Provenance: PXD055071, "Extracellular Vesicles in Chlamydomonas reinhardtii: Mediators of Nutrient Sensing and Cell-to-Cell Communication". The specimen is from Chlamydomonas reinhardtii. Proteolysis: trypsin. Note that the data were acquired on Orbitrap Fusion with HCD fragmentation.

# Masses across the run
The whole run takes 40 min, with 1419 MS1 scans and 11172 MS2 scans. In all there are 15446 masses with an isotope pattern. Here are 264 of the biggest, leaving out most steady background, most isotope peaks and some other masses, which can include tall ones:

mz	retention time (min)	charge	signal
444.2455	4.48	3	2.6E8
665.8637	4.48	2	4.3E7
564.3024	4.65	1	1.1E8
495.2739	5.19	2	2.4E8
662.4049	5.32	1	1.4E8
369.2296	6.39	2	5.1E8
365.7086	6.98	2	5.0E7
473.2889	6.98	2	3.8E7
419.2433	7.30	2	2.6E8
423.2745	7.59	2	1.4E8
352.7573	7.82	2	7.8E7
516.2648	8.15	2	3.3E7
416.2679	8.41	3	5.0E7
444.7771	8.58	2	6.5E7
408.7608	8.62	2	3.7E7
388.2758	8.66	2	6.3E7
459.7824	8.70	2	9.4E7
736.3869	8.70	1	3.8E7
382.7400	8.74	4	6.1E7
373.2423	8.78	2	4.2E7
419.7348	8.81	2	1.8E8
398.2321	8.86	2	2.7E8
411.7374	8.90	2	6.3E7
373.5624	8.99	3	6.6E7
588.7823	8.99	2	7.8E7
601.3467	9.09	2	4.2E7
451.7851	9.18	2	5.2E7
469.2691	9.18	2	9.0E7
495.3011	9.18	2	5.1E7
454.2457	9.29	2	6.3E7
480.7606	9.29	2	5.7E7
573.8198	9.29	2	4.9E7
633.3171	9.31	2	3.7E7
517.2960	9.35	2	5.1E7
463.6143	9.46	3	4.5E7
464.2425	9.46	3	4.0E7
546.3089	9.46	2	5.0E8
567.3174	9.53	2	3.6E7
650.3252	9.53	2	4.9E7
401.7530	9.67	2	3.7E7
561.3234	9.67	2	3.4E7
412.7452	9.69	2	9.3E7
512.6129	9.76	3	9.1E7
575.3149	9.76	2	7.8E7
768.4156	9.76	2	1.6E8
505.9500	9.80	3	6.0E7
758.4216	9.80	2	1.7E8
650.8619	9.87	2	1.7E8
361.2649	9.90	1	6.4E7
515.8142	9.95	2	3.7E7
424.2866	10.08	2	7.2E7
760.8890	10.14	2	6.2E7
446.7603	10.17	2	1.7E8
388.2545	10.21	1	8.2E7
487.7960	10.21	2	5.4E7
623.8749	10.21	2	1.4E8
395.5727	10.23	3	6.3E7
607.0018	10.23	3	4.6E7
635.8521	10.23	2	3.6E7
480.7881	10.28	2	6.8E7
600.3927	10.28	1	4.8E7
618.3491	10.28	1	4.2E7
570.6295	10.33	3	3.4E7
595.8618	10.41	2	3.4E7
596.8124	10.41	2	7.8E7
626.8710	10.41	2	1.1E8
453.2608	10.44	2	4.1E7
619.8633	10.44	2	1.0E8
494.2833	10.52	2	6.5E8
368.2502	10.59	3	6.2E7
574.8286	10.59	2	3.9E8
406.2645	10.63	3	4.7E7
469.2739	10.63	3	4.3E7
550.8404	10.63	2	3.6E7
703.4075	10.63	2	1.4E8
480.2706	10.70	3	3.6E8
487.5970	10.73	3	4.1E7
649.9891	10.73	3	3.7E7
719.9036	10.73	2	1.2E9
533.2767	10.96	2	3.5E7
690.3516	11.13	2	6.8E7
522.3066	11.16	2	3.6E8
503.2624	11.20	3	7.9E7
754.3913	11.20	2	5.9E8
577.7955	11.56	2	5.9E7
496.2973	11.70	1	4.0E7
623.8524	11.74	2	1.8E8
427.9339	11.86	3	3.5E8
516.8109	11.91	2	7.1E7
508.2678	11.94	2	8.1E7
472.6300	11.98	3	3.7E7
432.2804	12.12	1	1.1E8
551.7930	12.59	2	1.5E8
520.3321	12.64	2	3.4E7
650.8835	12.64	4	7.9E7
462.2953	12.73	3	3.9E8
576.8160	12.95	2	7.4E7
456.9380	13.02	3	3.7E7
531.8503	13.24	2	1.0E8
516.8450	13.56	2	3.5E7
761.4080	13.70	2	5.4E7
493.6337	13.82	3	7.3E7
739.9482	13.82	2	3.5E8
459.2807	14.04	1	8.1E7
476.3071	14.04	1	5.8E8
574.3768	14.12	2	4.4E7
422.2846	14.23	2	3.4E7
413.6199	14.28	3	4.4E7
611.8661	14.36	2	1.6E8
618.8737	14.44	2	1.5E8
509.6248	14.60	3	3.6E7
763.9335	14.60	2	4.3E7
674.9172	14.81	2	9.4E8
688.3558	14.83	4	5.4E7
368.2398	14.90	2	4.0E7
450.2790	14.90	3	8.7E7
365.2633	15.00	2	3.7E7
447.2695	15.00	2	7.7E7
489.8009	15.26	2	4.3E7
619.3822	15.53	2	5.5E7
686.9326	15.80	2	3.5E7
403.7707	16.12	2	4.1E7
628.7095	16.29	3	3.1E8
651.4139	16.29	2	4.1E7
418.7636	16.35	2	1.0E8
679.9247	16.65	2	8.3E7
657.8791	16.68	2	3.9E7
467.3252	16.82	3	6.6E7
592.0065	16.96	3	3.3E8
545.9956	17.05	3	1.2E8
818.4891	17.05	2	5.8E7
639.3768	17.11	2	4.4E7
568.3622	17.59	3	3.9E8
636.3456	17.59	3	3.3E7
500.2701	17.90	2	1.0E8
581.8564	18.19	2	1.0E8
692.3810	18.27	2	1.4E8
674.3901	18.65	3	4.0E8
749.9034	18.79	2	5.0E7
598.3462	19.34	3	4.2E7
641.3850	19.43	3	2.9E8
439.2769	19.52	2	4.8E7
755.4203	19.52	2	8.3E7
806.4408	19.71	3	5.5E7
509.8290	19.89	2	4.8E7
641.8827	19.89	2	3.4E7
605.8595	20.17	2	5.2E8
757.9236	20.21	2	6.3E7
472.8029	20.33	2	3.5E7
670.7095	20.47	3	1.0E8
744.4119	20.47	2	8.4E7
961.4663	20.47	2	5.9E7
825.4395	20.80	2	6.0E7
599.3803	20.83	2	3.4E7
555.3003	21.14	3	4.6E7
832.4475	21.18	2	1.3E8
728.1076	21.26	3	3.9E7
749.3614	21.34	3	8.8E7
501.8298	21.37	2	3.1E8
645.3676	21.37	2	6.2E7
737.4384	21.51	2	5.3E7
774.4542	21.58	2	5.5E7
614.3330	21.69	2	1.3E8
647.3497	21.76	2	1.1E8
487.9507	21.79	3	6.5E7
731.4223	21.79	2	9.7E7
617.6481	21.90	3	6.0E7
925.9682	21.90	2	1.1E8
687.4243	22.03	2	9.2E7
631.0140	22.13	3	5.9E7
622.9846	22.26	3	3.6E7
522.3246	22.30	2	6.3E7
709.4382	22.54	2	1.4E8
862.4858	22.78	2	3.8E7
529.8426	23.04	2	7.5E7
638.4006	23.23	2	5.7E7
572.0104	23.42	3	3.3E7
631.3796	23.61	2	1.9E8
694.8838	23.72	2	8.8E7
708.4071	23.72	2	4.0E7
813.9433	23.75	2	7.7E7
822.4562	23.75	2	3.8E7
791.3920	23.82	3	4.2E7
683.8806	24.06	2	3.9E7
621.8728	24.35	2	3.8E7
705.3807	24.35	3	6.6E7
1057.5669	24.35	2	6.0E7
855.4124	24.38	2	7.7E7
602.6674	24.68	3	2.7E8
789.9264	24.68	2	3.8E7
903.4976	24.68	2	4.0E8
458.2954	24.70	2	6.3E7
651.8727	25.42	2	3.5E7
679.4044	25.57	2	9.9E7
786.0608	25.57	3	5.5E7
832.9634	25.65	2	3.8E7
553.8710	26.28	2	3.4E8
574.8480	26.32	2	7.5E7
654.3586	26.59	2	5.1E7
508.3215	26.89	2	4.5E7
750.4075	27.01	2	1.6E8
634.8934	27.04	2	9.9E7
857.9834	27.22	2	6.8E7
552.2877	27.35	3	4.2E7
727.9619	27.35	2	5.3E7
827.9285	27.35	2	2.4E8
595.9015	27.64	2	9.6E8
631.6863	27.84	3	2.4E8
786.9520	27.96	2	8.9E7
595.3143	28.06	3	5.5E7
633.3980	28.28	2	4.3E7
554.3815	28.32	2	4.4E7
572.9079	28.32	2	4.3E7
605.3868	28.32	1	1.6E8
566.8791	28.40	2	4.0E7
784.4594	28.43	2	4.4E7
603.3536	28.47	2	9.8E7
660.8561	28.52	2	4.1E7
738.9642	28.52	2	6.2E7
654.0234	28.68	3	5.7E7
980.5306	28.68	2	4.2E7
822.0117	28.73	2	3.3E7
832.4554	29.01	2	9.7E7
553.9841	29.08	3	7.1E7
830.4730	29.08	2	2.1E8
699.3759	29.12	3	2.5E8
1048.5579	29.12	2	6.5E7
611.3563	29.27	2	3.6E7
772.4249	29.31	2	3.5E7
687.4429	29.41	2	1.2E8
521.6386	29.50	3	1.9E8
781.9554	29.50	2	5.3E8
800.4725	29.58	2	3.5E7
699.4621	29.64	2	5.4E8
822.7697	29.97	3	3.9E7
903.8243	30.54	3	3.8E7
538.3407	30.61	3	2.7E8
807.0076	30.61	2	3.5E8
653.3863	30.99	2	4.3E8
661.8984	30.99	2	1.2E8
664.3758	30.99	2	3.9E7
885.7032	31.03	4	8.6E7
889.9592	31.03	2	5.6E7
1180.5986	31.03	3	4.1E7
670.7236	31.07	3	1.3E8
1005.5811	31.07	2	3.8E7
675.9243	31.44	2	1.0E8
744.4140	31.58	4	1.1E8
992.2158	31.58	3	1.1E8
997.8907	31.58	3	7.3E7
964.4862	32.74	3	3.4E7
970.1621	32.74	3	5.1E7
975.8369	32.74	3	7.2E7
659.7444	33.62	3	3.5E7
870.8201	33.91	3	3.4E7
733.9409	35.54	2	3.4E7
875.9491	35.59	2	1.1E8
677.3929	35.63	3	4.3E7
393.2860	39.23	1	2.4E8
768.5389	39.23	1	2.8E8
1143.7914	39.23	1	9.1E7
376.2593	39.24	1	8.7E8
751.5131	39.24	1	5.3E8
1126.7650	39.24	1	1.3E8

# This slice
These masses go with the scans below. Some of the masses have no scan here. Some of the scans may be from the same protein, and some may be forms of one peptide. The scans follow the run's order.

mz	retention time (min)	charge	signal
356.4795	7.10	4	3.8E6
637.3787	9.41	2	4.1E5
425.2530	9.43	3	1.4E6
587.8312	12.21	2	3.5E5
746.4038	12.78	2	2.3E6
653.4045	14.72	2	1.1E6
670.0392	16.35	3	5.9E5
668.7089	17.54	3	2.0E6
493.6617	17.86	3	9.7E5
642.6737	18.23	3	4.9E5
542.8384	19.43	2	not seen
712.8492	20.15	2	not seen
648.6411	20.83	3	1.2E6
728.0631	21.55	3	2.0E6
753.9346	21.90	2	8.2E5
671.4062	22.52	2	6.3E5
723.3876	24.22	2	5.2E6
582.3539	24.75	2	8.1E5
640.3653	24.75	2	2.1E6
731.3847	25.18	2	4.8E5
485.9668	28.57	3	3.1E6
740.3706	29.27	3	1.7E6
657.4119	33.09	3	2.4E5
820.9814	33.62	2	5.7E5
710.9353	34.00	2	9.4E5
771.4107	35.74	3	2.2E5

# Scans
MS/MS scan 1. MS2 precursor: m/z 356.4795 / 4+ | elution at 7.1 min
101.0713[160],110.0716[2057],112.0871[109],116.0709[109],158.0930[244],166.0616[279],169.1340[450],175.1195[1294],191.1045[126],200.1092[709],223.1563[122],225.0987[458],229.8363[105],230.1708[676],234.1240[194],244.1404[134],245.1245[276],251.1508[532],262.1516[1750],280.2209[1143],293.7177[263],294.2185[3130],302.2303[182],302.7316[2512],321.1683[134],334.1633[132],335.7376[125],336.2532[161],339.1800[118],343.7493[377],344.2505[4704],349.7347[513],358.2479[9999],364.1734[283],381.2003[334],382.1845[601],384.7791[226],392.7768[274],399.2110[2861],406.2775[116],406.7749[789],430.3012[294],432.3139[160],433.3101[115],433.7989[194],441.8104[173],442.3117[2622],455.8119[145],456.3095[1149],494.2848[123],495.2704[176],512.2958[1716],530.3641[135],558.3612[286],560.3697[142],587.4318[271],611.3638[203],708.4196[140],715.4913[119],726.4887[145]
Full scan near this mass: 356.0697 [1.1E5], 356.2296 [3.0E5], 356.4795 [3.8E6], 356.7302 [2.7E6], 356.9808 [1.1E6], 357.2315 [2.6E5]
Ions assigned: 358.25 (b2^2), 294.22 (b1^2), 399.21 (y3), 110.07 (immonium H), 262.15 (y2), 512.30 (y4), 175.12 (y1), 456.31 (b4^2), 406.77 (b3^2), 200.11 (y3^2), 230.17 (intact tag), 382.18 (y3-NH3), 251.15 (int(IH)), 349.73 (b2-NH3^2), 225.10 (int(HS)), 381.20 (y3-H2O), 245.12 (y2-NH3), 587.43 (b1), 158.09 (y1-NH3), 611.36 (y5), 495.27 (y4-NH3), 101.07 (immonium Q), 708.42 (y6), 244.14 (y2-H2O), 191.10 (y3-H2O^2), 494.28 (y4-H2O), 223.16 (int(IH-CO)), 715.49 (b2), 112.09 (immonium R-NH3)
Call: (tmt)-K(tmt)QPVIHSR [almost certain]
From: Ribosomal protein L19 (CHLRE_02g075700v5, A8IA18)

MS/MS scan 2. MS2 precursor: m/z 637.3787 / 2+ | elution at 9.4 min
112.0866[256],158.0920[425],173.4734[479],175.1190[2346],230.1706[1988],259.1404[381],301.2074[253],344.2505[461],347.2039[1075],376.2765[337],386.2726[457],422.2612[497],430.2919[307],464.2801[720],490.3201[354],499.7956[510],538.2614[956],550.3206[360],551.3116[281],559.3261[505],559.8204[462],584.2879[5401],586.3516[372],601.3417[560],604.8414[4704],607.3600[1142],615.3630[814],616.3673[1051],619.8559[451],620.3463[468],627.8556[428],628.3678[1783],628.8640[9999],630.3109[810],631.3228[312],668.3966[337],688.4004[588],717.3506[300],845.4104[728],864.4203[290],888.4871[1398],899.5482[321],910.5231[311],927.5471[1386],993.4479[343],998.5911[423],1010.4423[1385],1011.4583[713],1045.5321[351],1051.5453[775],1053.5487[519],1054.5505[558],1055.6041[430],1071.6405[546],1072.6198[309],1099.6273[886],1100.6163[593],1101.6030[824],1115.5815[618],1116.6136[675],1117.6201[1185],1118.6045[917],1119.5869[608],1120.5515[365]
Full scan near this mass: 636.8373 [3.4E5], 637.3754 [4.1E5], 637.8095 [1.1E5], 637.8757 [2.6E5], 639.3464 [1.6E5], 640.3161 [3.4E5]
Ions assigned: 628.86 (precursor-NH3^2), 175.12 (y1), 230.17 (intact tag), 628.37 (precursor-H2O^2), 888.49 (y8), 927.55 (b6), 347.20 (y3), 1099.63 (b8), 464.28 (b6^2), 688.40 (y6), 1071.64 (a8), 499.80 (b7^2), 386.27 (b1), 158.09 (y1-NH3), 998.59 (b7), 259.14 (y2-NH3), 586.35 (b3), 550.32 (b8^2), 668.40 (b4-NH3), 899.55 (a6), 910.52 (b6-NH3), 112.09 (immonium R-NH3)
Call: (tmt)-RAEVLEATR [highly likely]
From: Kinesin-like protein KIN-8B (CHLRE_13g602400v5, A0A2K3D1C7)

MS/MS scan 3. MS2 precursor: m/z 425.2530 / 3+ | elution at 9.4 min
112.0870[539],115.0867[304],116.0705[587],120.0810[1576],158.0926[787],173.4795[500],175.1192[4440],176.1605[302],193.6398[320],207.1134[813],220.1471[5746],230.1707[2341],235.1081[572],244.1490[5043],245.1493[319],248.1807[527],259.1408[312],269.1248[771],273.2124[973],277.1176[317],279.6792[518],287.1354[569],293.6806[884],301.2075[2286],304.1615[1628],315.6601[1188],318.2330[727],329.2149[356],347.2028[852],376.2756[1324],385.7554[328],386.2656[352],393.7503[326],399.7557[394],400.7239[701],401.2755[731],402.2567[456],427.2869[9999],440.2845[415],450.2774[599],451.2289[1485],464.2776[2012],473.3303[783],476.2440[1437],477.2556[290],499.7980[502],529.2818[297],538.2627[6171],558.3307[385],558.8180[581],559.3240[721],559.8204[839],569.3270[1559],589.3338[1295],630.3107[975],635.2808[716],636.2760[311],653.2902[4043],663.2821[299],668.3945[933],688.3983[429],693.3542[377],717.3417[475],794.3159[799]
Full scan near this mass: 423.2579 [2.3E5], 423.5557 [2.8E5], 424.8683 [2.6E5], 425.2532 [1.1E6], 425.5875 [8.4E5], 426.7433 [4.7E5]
The same neutral mass as scan 2, in a different charge state and at about the same time. The peaks in common include scan 2's b1, b6^2, b7^2, y1, y3 and y6.
Ions assigned: 175.12 (y1), 230.17 (intact tag), 464.28 (b6^2), 569.33 (b3-NH3), 476.24 (y4), 589.33 (y5), 668.39 (b4-NH3), 293.68 (b3^2), 347.20 (y3), 158.09 (y1-NH3), 112.09 (immonium R-NH3), 499.80 (b7^2), 688.40 (y6), 440.28 (b2-NH3), 399.76 (b5^2), 386.27 (b1), 193.64 (b1^2), 259.14 (y2-NH3)
Call: (tmt)-RAEVLEATR [almost certain]
From: Kinesin-like protein KIN-8B (CHLRE_13g602400v5, A0A2K3D1C7)

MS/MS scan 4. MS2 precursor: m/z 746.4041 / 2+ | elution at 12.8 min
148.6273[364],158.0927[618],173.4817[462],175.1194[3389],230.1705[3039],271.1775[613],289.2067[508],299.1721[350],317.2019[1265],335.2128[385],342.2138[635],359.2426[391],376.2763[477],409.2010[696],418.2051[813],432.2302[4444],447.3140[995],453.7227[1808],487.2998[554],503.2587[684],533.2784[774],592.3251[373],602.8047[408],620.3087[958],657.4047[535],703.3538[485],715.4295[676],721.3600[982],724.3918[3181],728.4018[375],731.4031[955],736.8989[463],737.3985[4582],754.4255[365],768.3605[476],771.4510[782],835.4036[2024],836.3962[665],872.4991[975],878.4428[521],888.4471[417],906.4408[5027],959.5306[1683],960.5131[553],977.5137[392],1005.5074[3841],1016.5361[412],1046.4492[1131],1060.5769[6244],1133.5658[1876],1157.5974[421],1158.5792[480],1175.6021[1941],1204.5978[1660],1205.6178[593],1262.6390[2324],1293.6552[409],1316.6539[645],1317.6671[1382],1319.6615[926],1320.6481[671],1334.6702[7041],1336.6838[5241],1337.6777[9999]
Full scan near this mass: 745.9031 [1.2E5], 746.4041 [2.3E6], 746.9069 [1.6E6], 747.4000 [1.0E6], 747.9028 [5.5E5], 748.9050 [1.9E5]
Ions assigned: 1060.58 (y10), 906.44 (b7), 737.40 (precursor-H2O^2), 432.23 (b2), 1005.51 (b8), 175.12 (y1), 230.17 (intact tag), 835.40 (b6), 1175.60 (y11), 1133.57 (b9), 959.53 (y9), 1204.60 (b10), 317.20 (b1), 721.36 (b5), 872.50 (y8), 620.31 (b4), 771.45 (y7), 533.28 (b3), 342.21 (y3-NH3), 158.09 (y1-NH3), 271.18 (y2-NH3), 487.30 (y4), 657.40 (y6), 878.44 (a7), 289.21 (a1), 703.35 (b5-H2O), 1158.58 (y11-NH3), 1157.60 (y11-H2O), 977.51 (a8), 359.24 (y3), 754.43 (y7-NH3), 299.17 (int(AVQ))
Call: (tmt)-SDTSTNAVQALR [almost certain]
From: Uncharacterized protein (CHLRE_17g718650v5, A0A2K3CQ53)

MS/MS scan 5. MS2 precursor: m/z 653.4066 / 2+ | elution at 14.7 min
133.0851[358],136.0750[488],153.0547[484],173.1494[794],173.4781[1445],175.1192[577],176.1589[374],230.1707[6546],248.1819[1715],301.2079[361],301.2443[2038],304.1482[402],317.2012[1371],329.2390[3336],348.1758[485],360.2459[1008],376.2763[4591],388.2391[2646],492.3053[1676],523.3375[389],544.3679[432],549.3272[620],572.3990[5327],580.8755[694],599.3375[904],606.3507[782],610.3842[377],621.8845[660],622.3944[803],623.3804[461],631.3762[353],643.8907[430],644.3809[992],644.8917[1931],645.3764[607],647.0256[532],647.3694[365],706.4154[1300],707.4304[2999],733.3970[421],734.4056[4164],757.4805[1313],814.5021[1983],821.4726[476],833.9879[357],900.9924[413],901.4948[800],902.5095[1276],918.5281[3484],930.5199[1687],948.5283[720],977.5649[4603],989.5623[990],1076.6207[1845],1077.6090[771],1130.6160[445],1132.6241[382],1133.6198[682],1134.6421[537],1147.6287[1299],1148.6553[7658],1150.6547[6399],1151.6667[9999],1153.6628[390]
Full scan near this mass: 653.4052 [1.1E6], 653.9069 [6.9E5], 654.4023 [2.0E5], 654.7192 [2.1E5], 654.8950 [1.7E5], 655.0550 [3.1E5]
Ions assigned: 230.17 (intact tag), 572.40 (y3), 977.56 (y7), 376.28 (y1), 734.41 (b5), 329.24 (b1), 301.24 (a1), 814.50 (y6), 644.89 (precursor-NH3^2), 930.52 (b7), 492.31 (b2), 757.48 (y5), 706.42 (a5), 606.35 (b4), 549.33 (b3), 136.08 (immonium Y)
Call: (tmt)-VYGGQPVK(tmt) [highly likely]
From: Uncharacterized protein (CHLRE_06g300800v5, A8INR7)

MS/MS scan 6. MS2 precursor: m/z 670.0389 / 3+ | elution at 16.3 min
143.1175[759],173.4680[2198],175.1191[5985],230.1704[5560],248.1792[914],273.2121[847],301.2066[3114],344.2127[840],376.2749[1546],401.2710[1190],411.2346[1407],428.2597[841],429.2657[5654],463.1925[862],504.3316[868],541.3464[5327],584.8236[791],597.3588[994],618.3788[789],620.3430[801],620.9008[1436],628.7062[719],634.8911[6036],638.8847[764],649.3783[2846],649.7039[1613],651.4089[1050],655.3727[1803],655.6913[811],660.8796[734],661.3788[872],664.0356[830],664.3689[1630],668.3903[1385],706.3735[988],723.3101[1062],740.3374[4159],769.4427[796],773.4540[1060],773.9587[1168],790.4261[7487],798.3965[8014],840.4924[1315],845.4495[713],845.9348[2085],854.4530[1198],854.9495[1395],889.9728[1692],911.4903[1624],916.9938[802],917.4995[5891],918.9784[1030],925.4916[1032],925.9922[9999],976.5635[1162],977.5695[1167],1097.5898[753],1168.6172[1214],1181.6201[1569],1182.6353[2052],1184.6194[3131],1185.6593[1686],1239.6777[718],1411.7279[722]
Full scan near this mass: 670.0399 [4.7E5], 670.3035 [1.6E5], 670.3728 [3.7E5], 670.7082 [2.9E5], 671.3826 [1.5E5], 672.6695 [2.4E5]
Ions assigned: 790.43 (y12^2), 634.89 (b9^2), 175.12 (y1), 917.50 (b13^2), 429.27 (b2), 230.17 (intact tag), 740.34 (y5), 301.21 (b1), 845.93 (y13-NH3^2), 664.37 (precursor-NH3^3), 854.95 (y13^2 13C), 668.39 (b5), 840.49 (b7), 1168.62 (y7), 854.45 (y13^2), 401.27 (a2), 723.31 (y5-NH3), 597.36 (b4), 706.37 (y10^2), 463.19 (y3-NH3), 273.21 (a1), 664.04 (precursor-H2O^3), 620.34 (y8^2), 769.44 (b6), 584.82 (y7^2), 618.38 (int(K(tmt)PY)), 1097.59 (y6), 1411.73 (y10), 1239.68 (y8), 845.45 (y13-H2O^2)
Call: (tmt)-AQPAATAAK(tmt)PYW(kyn)DR [highly likely]
From: BRO1 domain-containing protein (CHLRE_01g004350v5, A0A2K3E4X9)

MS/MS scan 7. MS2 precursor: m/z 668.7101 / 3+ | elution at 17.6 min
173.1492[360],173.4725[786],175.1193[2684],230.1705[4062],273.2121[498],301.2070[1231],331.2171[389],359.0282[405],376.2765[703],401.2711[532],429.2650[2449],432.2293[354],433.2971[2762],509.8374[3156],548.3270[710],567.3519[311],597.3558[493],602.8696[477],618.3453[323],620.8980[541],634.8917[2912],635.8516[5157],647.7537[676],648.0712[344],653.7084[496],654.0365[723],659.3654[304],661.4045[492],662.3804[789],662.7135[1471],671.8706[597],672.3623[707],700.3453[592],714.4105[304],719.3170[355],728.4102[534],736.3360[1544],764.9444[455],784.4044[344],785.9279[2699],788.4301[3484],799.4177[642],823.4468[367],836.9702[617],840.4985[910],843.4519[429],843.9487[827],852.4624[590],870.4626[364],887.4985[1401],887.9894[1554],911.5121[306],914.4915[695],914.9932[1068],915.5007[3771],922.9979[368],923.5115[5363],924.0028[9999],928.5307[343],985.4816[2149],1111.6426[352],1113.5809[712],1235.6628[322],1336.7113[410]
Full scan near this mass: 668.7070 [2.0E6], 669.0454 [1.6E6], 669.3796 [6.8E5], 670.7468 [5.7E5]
Compared with scan 6, the neutral mass is about 3.99 Da lighter. Shared peaks include that scan's b1, b2, b4, b9^2 and y1. Moved by the same mass, divided by the ion's charge: that scan's b13^2 to 915.50, y5 to 736.34, y8^2 to 618.35, y12^2 to 788.43, y13^2 to 852.46.
Ions assigned: 230.17 (intact tag), 915.50 (b13^2), 788.43 (y12^2), 634.89 (b9^2), 175.12 (y1), 429.27 (b2), 736.34 (y5), 662.71 (precursor-H2O^3), 301.21 (b1), 843.95 (y13-NH3^2), 852.46 (y13^2), 401.27 (a2), 273.21 (a1), 597.36 (b4), 764.94 (b11^2), 843.45 (y13-H2O^2), 1336.71 (y9), 823.45 (b7-NH3), 719.32 (y5-NH3), 618.35 (y8^2), 1235.66 (y8), 911.51 (b8)
Call: (tmt)-AQPAATAAK(tmt)PYWDR [almost certain]
From: BRO1 domain-containing protein (CHLRE_01g004350v5, A0A2K3E4X9)

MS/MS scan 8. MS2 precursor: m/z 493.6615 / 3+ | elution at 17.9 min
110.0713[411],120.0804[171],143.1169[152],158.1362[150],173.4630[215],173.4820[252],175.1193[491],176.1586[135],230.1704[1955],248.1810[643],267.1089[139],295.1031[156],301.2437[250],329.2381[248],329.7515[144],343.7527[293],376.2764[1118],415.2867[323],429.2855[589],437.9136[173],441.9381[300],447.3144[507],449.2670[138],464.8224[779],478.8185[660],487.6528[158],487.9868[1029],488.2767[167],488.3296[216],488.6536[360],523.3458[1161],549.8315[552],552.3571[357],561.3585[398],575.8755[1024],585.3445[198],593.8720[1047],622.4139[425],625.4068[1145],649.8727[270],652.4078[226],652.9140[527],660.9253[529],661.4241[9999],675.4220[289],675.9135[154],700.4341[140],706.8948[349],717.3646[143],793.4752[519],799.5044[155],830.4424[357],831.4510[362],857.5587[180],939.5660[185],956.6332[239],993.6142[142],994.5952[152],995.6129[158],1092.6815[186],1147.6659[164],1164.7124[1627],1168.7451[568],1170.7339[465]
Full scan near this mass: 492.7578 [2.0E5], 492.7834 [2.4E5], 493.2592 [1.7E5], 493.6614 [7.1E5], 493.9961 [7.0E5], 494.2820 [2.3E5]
Ions assigned: 230.17 (intact tag), 523.35 (y2), 376.28 (y1), 487.99 (precursor-NH3^3), 575.88 (y6^2), 478.82 (b5^2), 429.29 (b4^2), 793.48 (y5), 622.41 (y3), 552.36 (b6^2), 343.75 (b2^2), 301.24 (a1), 329.24 (b1), 956.63 (b5), 857.56 (b4), 120.08 (immonium F), 487.65 (precursor-H2O^3)
Call: (tmt)-VK(tmt)GNVFK(tmt) [almost certain]
From: Ribosomal protein L19 (CHLRE_02g075700v5, A8IA18)

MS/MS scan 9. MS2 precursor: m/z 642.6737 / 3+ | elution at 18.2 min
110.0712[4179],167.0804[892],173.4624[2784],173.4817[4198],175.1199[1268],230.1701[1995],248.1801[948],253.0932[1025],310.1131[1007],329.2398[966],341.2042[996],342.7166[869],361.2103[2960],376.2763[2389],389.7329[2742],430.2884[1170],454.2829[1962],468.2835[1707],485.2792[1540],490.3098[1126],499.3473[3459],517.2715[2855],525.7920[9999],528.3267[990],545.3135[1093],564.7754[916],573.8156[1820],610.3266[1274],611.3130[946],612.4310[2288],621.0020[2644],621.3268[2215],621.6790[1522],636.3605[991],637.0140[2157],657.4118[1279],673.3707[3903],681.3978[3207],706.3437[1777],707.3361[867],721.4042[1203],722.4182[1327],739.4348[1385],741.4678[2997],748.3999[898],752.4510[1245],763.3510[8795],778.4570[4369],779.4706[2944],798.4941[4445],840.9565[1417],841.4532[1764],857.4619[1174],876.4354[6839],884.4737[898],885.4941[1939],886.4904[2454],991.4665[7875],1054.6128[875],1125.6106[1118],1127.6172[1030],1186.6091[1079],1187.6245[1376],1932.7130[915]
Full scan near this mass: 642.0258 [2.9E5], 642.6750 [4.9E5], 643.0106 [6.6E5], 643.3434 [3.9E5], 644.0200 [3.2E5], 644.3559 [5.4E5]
Ions assigned: 525.79 (b8^2), 763.35 (y7), 991.47 (y9), 876.44 (y8), 798.49 (b6), 110.07 (immonium H), 499.35 (b3), 741.47 (b5), 612.43 (b4), 230.17 (intact tag), 706.34 (y6), 468.28 (b7^2), 175.12 (y1), 253.09 (int(HD)), 310.11 (int(GHD)), 329.24 (b1), 564.78 (y10^2)
Call: (tmt)-VAVIEGHDIGGTC(cam)VNR [almost certain]
From: Dihydrolipoyl dehydrogenase (CHLRE_01g016514v5, A0A2K3E5S1)

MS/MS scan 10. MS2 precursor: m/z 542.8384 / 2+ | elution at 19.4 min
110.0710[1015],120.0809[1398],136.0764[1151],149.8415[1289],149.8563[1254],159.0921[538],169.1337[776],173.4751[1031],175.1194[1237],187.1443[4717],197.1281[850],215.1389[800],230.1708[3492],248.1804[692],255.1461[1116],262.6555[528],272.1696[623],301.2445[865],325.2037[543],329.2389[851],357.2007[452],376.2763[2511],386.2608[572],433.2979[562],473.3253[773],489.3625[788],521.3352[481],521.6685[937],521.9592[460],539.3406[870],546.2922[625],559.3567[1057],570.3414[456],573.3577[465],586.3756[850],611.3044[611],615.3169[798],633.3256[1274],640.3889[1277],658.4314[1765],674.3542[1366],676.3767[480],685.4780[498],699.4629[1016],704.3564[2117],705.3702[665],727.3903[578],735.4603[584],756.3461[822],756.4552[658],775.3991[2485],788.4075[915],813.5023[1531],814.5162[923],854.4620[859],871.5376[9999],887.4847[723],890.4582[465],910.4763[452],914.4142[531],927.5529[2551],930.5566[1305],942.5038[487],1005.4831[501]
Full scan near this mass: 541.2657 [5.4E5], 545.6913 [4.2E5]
Ions assigned: 230.17 (intact tag), 813.50 (b6), 175.12 (y1), 255.15 (y2-NH3), 699.46 (b5), 301.24 (a1), 329.24 (b1), 586.38 (b4), 272.17 (y2), 386.26 (b2)
Call: (tmt)-VGSILNPR [highly likely]
From: TmcB/TmcC TPR repeats domain-containing protein (CHLRE_01g003950v5, A0A2K3E4X2)

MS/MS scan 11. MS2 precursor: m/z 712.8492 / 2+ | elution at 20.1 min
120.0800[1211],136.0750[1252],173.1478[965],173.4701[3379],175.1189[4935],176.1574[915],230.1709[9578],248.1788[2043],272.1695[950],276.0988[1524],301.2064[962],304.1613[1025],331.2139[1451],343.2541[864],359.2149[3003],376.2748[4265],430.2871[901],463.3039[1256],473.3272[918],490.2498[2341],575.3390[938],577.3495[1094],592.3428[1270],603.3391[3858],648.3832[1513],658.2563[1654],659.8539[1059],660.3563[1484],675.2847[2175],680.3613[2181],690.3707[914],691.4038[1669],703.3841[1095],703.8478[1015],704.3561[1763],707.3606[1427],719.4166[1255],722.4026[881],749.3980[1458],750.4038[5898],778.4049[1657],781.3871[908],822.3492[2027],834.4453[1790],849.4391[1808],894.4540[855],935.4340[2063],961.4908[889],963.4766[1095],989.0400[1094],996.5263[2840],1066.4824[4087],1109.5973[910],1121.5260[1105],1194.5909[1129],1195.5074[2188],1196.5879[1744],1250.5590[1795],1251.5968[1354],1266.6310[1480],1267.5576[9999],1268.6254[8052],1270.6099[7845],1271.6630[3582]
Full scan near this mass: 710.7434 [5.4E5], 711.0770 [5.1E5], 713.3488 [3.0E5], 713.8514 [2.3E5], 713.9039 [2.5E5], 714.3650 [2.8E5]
Ions assigned: 230.17 (intact tag), 750.40 (b4), 175.12 (y1), 1066.48 (y8), 603.34 (b3), 359.21 (b1), 490.25 (b2), 675.28 (y5), 935.43 (y7), 822.35 (y6), 1250.56 (b8), 658.26 (y5-NH3), 331.21 (a1), 120.08 (immonium F), 1121.53 (b7), 304.16 (y2), 703.85 (precursor-H2O^2), 575.34 (a3), 961.49 (b6), 722.40 (a4)
Call: (tmt)-EMIFPNC(cam)ER [almost certain]
From: RNA helicase (CHLRE_06g306850v5, A0A2K3DRJ8)

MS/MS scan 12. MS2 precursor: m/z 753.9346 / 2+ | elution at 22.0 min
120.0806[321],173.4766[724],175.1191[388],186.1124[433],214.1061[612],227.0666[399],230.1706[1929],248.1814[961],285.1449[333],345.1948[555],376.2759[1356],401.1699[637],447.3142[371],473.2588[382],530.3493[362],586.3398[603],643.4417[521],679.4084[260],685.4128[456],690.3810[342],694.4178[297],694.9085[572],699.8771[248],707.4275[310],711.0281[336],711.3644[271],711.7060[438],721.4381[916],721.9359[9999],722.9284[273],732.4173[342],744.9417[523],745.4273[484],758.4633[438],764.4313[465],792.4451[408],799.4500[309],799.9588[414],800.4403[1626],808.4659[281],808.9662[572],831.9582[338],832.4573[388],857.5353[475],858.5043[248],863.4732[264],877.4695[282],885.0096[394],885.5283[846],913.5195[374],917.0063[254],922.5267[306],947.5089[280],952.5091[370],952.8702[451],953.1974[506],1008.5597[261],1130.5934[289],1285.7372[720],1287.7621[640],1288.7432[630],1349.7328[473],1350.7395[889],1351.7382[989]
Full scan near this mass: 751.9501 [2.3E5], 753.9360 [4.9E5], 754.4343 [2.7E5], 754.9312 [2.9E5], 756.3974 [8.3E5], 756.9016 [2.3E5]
Ions assigned: 721.94 (precursor-CH4SO^2), 230.17 (intact tag), 800.44 (b5), 376.28 (y1), 885.53 (a6), 586.34 (b3), 345.19 (b1), 744.94 (precursor-H2O^2), 745.43 (precursor-NH3^2), 857.54 (y6-CH4SO), 685.41 (b4), 758.46 (y5-CH4SO), 473.26 (b2), 913.52 (b6), 447.31 (y2), 530.35 (y3-CH4SO), 707.43 (y4)
Call: (tmt)-DQLVDIM(ox)AK(tmt) [almost certain]
From: O-fucosyltransferase family protein (CHLRE_02g119450v5, A0A2K3E3J2)

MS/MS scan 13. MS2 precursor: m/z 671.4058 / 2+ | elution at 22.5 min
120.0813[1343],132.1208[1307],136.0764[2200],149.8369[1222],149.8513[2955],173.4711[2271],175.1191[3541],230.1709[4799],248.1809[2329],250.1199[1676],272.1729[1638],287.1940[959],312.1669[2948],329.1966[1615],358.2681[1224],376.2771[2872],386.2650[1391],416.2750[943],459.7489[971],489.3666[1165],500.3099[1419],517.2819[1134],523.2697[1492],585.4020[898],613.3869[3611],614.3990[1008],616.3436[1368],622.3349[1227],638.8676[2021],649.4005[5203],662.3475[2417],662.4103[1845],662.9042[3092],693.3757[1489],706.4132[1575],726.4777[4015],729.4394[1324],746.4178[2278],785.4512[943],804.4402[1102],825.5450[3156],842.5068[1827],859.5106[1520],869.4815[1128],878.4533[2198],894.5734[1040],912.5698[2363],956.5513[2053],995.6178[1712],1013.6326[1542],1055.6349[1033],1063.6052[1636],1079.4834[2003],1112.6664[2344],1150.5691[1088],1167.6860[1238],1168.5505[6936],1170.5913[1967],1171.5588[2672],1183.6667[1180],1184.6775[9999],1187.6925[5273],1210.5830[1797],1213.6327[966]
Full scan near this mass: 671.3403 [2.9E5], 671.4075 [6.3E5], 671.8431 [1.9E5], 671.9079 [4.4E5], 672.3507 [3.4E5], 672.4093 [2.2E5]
Ions assigned: 230.17 (intact tag), 726.48 (b5), 613.39 (b4), 175.12 (y1), 825.55 (b6), 662.90 (precursor-NH3^2), 312.17 (y3-NH3), 912.57 (b7), 956.55 (y9), 662.41 (precursor-H2O^2), 842.51 (y8), 995.62 (b8-H2O), 329.20 (y3), 1013.63 (b8), 500.31 (b3), 386.27 (b2), 616.34 (y6), 729.44 (y7), 1167.69 (b10), 358.27 (a2), 517.28 (y5), 894.57 (b7-H2O), 1055.63 (y10), 287.19 (b1)
Call: (tmt)-GVNLLVSTPGR [almost certain]
From: ATP-dependent RNA helicase (CHLRE_07g314900v5, A0A2K3DIM4)

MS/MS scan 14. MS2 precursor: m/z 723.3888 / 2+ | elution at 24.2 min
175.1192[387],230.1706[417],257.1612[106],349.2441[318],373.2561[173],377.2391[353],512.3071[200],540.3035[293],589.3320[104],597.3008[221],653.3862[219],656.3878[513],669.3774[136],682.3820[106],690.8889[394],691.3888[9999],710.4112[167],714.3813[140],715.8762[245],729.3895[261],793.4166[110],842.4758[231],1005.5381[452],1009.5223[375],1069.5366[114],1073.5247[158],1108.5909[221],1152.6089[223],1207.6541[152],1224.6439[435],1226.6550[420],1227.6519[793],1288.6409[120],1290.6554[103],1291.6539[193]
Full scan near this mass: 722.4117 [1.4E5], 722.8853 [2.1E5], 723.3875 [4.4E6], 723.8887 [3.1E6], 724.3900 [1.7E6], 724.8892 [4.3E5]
Ions assigned: 691.39 (precursor-CH4SO^2), 1005.54 (y9-CH4SO), 230.17 (intact tag), 175.12 (y1), 1009.52 (b7-CH4SO), 377.24 (b1), 349.24 (a1), 540.30 (b2), 729.39 (y7-CH4SO), 842.48 (y8-CH4SO), 1108.59 (b8-CH4SO), 653.39 (b3), 512.31 (a2), 373.26 (y3), 710.41 (b4), 1073.52 (b7), 1207.65 (b9-CH4SO), 714.38 (precursor-H2O^2), 1069.54 (y9), 257.16 (y2-NH3), 589.33 (y5)
Call: (tmt)-FYLGM(ox)SEVVR [highly likely]
From: BRO1 domain-containing protein (CHLRE_01g004350v5, A0A2K3E4X9)

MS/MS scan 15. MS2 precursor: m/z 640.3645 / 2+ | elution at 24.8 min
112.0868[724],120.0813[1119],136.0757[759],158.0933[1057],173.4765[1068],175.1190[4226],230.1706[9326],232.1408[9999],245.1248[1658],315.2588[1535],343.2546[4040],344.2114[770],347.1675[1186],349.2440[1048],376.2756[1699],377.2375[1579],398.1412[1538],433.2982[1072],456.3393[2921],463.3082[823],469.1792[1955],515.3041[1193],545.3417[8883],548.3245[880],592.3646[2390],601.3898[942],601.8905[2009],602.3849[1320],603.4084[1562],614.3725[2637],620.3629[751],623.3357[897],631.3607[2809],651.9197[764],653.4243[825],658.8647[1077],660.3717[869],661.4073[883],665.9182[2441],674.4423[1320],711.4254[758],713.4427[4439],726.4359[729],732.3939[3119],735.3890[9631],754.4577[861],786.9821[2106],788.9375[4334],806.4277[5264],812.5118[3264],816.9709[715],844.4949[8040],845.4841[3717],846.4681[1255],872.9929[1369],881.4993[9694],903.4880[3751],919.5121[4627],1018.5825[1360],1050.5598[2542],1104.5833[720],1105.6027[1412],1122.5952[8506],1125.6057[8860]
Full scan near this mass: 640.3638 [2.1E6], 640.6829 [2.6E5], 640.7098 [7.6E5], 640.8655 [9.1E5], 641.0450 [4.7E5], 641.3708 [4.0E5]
Ions assigned: 735.39 (b5), 230.17 (intact tag), 545.34 (y5), 806.43 (b6), 919.51 (b7), 175.12 (y1), 903.49 (y9), 631.36 (precursor-H2O^2), 592.36 (a4), 245.12 (y2-NH3), 377.24 (b1), 1105.60 (b9), 1018.58 (b8), 846.47 (y8), 120.08 (immonium F), 158.09 (y1-NH3), 349.24 (a1), 660.37 (y6), 620.36 (b4), 112.09 (immonium R-NH3)
Call: (tmt)-FGSVDALVSR [almost certain]
From: riboflavin kinase (CHLRE_01g025250v5, A0A2K3E6B3)

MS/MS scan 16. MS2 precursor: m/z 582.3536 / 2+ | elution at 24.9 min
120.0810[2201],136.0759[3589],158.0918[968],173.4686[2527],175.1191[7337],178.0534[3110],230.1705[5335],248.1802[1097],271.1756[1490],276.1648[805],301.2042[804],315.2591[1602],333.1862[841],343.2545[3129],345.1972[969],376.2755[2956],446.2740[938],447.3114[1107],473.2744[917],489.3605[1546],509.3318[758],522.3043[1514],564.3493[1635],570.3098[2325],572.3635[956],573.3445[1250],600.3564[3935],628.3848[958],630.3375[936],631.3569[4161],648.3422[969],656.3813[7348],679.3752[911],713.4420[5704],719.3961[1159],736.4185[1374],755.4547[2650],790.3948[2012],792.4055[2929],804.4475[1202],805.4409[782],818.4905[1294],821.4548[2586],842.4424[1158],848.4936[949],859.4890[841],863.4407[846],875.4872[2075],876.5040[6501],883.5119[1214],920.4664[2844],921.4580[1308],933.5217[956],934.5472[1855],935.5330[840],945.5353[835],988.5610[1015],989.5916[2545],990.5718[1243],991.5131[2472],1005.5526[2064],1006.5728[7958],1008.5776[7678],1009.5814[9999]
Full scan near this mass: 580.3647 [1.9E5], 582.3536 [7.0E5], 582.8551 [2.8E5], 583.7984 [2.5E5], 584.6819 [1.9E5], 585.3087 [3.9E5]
Ions assigned: 175.12 (y1), 876.50 (b5), 713.44 (b4), 230.17 (intact tag), 600.36 (b3), 136.08 (immonium Y), 343.25 (b1), 821.45 (y6), 989.59 (b6), 564.35 (y4), 315.26 (a1), 271.18 (y2-NH3), 573.34 (precursor-H2O^2), 158.09 (y1-NH3), 572.36 (a3)
Call: (tmt)-LQELYLR [highly likely]
From: Uncharacterized protein (CHLRE_07g317750v5, A0A2K3DIT5)

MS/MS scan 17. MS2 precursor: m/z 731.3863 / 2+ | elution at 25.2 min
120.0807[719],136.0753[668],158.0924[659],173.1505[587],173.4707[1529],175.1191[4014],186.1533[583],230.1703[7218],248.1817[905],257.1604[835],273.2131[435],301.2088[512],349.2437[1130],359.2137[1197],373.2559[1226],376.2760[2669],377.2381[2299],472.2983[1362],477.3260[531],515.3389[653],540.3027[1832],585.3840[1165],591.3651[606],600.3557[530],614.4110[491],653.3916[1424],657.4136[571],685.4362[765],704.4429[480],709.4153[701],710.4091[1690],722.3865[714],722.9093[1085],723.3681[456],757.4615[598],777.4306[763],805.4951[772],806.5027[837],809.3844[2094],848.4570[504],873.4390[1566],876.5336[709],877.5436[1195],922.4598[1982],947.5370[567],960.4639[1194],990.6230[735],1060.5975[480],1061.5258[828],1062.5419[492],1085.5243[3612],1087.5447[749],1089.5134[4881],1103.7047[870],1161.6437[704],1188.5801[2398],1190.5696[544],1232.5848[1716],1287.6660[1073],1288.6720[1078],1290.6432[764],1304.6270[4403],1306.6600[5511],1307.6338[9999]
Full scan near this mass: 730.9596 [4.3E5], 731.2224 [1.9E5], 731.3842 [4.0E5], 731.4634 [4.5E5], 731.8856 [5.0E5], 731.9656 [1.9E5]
Relative to scan 14, this peptide measures about 16.00 Da heavier. Recurring here: that scan's b1, b2, b3, b4, y1 and y3. Moved by the same mass: that scan's b7 to 1089.51, y9 to 1085.52.
Ions assigned: 230.17 (intact tag), 1089.51 (b7), 175.12 (y1), 1085.52 (y9), 1188.58 (b8), 377.24 (b1), 809.38 (y7), 922.46 (y8), 540.30 (b2), 710.41 (b4), 873.44 (b5), 653.39 (b3), 373.26 (y3), 960.46 (b6), 349.24 (a1), 257.16 (y2-NH3), 1061.53 (a7), 120.08 (immonium F), 722.39 (precursor-H2O^2), 136.08 (immonium Y), 158.09 (y1-NH3)
Call: (tmt)-FYLGM(diox)SEVVR [highly likely]
From: BRO1 domain-containing protein (CHLRE_01g004350v5, A0A2K3E4X9)

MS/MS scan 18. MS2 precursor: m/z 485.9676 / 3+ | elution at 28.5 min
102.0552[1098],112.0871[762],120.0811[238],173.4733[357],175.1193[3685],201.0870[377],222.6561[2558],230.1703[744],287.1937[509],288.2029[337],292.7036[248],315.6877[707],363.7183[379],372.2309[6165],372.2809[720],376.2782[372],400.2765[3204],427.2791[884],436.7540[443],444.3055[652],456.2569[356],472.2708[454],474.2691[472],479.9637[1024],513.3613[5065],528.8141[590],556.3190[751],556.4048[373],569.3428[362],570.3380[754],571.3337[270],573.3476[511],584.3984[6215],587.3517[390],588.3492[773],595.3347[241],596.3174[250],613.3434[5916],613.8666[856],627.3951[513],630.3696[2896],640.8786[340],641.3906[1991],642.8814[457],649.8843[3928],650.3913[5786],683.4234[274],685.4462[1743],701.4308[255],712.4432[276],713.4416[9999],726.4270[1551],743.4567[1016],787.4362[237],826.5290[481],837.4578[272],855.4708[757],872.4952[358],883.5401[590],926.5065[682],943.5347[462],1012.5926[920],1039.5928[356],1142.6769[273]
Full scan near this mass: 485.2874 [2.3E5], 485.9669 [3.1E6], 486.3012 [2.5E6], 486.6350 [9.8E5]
Ions assigned: 713.44 (b5), 584.40 (b4), 372.23 (y6^2), 613.34 (y5-NH3), 513.36 (b3), 175.12 (y1), 400.28 (b2), 630.37 (y5), 222.66 (y3^2), 641.39 (b10^2), 685.45 (a5), 726.43 (y6-NH3), 102.06 (immonium E), 479.96 (precursor-H2O^3), 743.46 (y6), 1012.59 (b8), 427.28 (y3-NH3), 112.09 (immonium R-NH3), 855.47 (y7-NH3), 556.32 (y4-NH3), 230.17 (intact tag), 372.28 (a2), 315.69 (y5^2), 926.51 (y8-NH3), 444.31 (y3), 883.54 (b7), 528.81 (y9^2), 573.35 (y4), 287.19 (b1), 826.53 (b6), 943.53 (y8), 472.27 (y8^2), 436.75 (y7^2), 363.72 (y6-NH3^2), 201.09 (int(AE)), 556.40 (a4), 872.50 (y7), 1039.59 (y9-NH3), 456.26 (int(GELR))
Call: (tmt)-GILAEIGELRR [almost certain]
From: BRO1 domain-containing protein (CHLRE_01g004350v5, A0A2K3E4X9)

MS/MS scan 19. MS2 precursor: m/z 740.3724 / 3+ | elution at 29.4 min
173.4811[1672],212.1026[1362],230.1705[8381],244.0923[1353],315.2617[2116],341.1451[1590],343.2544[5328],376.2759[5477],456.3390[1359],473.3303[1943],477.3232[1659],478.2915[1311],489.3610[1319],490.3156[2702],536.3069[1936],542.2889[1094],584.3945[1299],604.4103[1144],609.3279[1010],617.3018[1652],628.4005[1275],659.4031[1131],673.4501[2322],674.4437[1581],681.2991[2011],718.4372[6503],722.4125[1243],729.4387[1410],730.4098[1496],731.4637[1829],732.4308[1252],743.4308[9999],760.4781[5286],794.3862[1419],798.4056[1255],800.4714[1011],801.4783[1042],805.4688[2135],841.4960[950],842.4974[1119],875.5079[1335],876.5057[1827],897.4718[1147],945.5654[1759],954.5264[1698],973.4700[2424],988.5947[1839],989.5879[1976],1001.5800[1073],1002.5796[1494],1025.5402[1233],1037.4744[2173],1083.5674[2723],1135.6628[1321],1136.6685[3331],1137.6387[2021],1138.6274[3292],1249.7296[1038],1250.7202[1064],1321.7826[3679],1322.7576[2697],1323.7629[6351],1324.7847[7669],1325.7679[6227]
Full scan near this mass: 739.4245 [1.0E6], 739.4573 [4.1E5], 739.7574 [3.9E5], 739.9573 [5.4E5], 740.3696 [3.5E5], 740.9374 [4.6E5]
Ions assigned: 743.43 (b4), 230.17 (intact tag), 1083.57 (b7), 973.47 (y9-CH4SO), 1037.47 (y9), 681.30 (y6), 954.53 (b6), 617.30 (y6-CH4SO), 794.39 (y7), 628.40 (b3)
Call: (tmt)-VWLDPNEVNEISM(ox)ANSR [highly likely]
From: Ribosomal protein L19 (CHLRE_02g075700v5, A8IA18)

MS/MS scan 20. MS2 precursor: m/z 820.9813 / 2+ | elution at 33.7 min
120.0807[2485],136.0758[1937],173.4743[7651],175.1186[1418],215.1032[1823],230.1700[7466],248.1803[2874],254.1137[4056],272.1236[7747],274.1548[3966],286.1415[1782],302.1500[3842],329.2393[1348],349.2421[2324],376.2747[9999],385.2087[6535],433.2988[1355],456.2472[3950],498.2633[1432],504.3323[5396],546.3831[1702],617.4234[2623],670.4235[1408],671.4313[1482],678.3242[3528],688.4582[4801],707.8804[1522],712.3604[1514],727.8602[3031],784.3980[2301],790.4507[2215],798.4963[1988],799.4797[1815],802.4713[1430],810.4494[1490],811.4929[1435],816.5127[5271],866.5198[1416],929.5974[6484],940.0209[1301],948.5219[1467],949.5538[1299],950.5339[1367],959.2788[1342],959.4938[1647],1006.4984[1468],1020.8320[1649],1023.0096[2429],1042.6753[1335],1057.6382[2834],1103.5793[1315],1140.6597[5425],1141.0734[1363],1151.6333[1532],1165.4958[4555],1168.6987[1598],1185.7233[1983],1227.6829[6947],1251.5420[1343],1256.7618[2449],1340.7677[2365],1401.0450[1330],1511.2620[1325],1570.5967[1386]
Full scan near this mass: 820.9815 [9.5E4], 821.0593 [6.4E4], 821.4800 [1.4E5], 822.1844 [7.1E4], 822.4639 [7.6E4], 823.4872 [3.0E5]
Ions assigned: 376.27 (y1), 272.12 (b3), 230.17 (intact tag), 385.21 (b4), 929.60 (y6), 504.33 (y2), 816.51 (y5), 688.46 (y4), 254.11 (b3-H2O), 456.25 (b5), 1057.64 (y7), 617.42 (y3), 1256.76 (y9), 1185.72 (y8), 799.48 (y5-NH3), 1168.70 (y8-NH3), 712.36 (b7), 671.43 (y4-NH3), 498.26 (int(QQLQ))
Call: (ac)-ASALAQQLQALQK(tmt) [almost certain]
From: BP28 C-terminal domain-containing protein (CHLRE_12g548000v5, A0A2K3D6D3)

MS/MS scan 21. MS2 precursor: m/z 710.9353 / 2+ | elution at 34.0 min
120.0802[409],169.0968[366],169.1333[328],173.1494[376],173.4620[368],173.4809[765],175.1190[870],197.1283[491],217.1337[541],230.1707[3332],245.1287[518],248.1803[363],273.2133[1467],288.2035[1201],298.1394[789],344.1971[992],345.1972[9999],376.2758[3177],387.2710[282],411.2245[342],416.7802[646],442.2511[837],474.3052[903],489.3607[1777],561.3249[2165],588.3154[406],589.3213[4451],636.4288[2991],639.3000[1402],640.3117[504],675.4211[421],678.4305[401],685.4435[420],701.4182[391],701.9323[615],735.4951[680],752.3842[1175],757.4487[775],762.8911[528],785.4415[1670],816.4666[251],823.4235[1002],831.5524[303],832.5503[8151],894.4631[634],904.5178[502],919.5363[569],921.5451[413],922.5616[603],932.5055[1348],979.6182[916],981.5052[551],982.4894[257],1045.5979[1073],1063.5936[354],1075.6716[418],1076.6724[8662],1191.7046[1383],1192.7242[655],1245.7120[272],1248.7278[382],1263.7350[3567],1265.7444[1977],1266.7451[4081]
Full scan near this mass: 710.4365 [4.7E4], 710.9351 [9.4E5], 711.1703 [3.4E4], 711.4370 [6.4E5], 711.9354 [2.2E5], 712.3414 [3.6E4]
Ions assigned: 345.20 (b1), 1076.67 (y7), 832.55 (y5), 589.32 (b3), 230.17 (intact tag), 376.28 (y1), 636.43 (y3), 561.32 (a3), 489.36 (y2), 785.44 (b5), 932.51 (b6), 1045.60 (b7), 344.20 (int(FPV)), 979.62 (y6), 442.25 (b2), 757.45 (a5), 735.50 (y4), 416.78 (y5^2), 701.93 (precursor-H2O^2), 217.13 (int(PF-CO)), 245.13 (int(PF)), 904.52 (a6), 197.13 (int(PV)), 120.08 (immonium F), 588.32 (int(PFPVF)), 169.13 (int(PV-CO))
Call: (tmt)-DPFPVFLK(tmt) [almost certain]
From: RIB72 protein (CHLRE_02g091700v5, Q8LKK4)

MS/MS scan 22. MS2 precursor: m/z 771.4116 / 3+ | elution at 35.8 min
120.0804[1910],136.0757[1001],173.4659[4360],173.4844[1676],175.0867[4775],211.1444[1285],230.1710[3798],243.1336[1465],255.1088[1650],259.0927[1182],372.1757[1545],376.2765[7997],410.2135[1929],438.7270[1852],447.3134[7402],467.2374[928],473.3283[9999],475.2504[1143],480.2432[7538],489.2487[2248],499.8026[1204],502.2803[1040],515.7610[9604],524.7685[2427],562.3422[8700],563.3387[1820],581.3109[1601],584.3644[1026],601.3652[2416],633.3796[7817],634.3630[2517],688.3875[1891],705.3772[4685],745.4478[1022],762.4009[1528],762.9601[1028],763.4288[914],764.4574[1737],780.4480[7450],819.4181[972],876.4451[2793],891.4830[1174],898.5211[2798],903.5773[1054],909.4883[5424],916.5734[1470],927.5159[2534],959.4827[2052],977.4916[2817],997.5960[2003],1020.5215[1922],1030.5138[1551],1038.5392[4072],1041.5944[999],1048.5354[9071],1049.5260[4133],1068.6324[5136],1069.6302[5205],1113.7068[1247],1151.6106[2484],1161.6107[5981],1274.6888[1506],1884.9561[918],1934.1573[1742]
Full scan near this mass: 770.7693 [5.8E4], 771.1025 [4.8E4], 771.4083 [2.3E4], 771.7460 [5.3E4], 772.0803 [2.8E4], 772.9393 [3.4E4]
Ions assigned: 1048.54 (b10), 562.34 (y3), 376.28 (y1), 633.38 (y4), 780.45 (y5), 447.31 (y2), 1161.61 (b11), 909.49 (y6), 705.38 (b5), 1038.54 (y7), 230.17 (intact tag), 977.49 (b9), 876.45 (b8), 1151.61 (y8), 959.48 (b9-H2O), 1020.52 (y7-H2O), 120.08 (immonium F), 1030.51 (b10-H2O), 372.18 (int(LEE)), 762.40 (b6), 1274.69 (b12), 243.13 (int(LE)), 259.09 (int(EE)), 891.48 (y6-H2O), 819.42 (b7), 763.43 (y5-NH3)
Call: (tmt)-FADAAGGGTALLEEFADAK(tmt) [almost certain]
From: Tubulin gamma chain (TUBG, Q39582)

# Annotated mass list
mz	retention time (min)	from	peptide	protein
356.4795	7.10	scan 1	(tmt)-K(tmt)QPVIHSR	Ribosomal protein L19 (A8IA18)
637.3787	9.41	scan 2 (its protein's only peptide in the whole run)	(tmt)-RAEVLEATR	Kinesin-like protein KIN-8B (A0A2K3D1C7) (rests on one peptide)
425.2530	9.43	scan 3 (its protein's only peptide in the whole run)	(tmt)-RAEVLEATR	Kinesin-like protein KIN-8B (A0A2K3D1C7) (rests on one peptide)
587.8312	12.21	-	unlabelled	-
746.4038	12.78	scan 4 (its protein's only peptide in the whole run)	(tmt)-SDTSTNAVQALR	Uncharacterized protein (A0A2K3CQ53) (rests on one peptide)
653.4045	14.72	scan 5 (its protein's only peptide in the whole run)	(tmt)-VYGGQPVK(tmt)	Uncharacterized protein (A8INR7) (rests on one peptide)
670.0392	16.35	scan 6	(tmt)-AQPAATAAK(tmt)PYW(kyn)DR	BRO1 domain-containing protein (A0A2K3E4X9)
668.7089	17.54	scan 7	(tmt)-AQPAATAAK(tmt)PYWDR	BRO1 domain-containing protein (A0A2K3E4X9)
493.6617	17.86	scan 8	(tmt)-VK(tmt)GNVFK(tmt)	Ribosomal protein L19 (A8IA18)
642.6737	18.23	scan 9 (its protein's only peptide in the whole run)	(tmt)-VAVIEGHDIGGTC(cam)VNR	Dihydrolipoyl dehydrogenase (A0A2K3E5S1) (rests on one peptide)
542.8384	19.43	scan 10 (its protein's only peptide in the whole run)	(tmt)-VGSILNPR	TmcB/TmcC TPR repeats domain-containing protein (A0A2K3E4X2) (rests on one peptide)
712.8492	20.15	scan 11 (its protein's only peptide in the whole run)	(tmt)-EMIFPNC(cam)ER	RNA helicase (A0A2K3DRJ8) (rests on one peptide)
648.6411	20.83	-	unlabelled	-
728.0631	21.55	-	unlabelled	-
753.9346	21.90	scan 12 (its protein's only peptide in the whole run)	(tmt)-DQLVDIM(ox)AK(tmt)	O-fucosyltransferase family protein (A0A2K3E3J2) (rests on one peptide)
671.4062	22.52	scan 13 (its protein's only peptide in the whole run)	(tmt)-GVNLLVSTPGR	ATP-dependent RNA helicase (A0A2K3DIM4) (rests on one peptide)
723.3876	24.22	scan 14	(tmt)-FYLGM(ox)SEVVR	BRO1 domain-containing protein (A0A2K3E4X9)
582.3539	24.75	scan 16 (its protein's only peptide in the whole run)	(tmt)-LQELYLR	Uncharacterized protein (A0A2K3DIT5) (rests on one peptide)
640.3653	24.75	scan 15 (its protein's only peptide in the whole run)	(tmt)-FGSVDALVSR	riboflavin kinase (A0A2K3E6B3) (rests on one peptide)
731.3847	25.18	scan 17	(tmt)-FYLGM(diox)SEVVR	BRO1 domain-containing protein (A0A2K3E4X9)
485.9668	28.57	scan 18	(tmt)-GILAEIGELRR	BRO1 domain-containing protein (A0A2K3E4X9)
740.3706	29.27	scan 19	(tmt)-VWLDPNEVNEISM(ox)ANSR	Ribosomal protein L19 (A8IA18)
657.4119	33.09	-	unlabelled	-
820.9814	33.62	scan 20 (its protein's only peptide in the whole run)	(ac)-ASALAQQLQALQK(tmt)	BP28 C-terminal domain-containing protein (A0A2K3D6D3) (rests on one peptide)
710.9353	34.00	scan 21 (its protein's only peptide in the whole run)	(tmt)-DPFPVFLK(tmt)	RIB72 protein (Q8LKK4) (rests on one peptide)
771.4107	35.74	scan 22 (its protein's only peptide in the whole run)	(tmt)-FADAAGGGTALLEEFADAK(tmt)	TUBG (rests on one peptide)

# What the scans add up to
- Scans 1, 8 and 19: 3 peptides of Ribosomal protein L19 (CHLRE_02g075700v5, A8IA18). These scans cover residues 22-38, 53-60 and 127-133 of its 200 residues.
- Scans 6, 7, 14, 17 and 18: 3 peptides of BRO1 domain-containing protein (CHLRE_01g004350v5, A0A2K3E4X9). These scans cover residues 443-453, 486-499 and 683-692 of its 893 residues.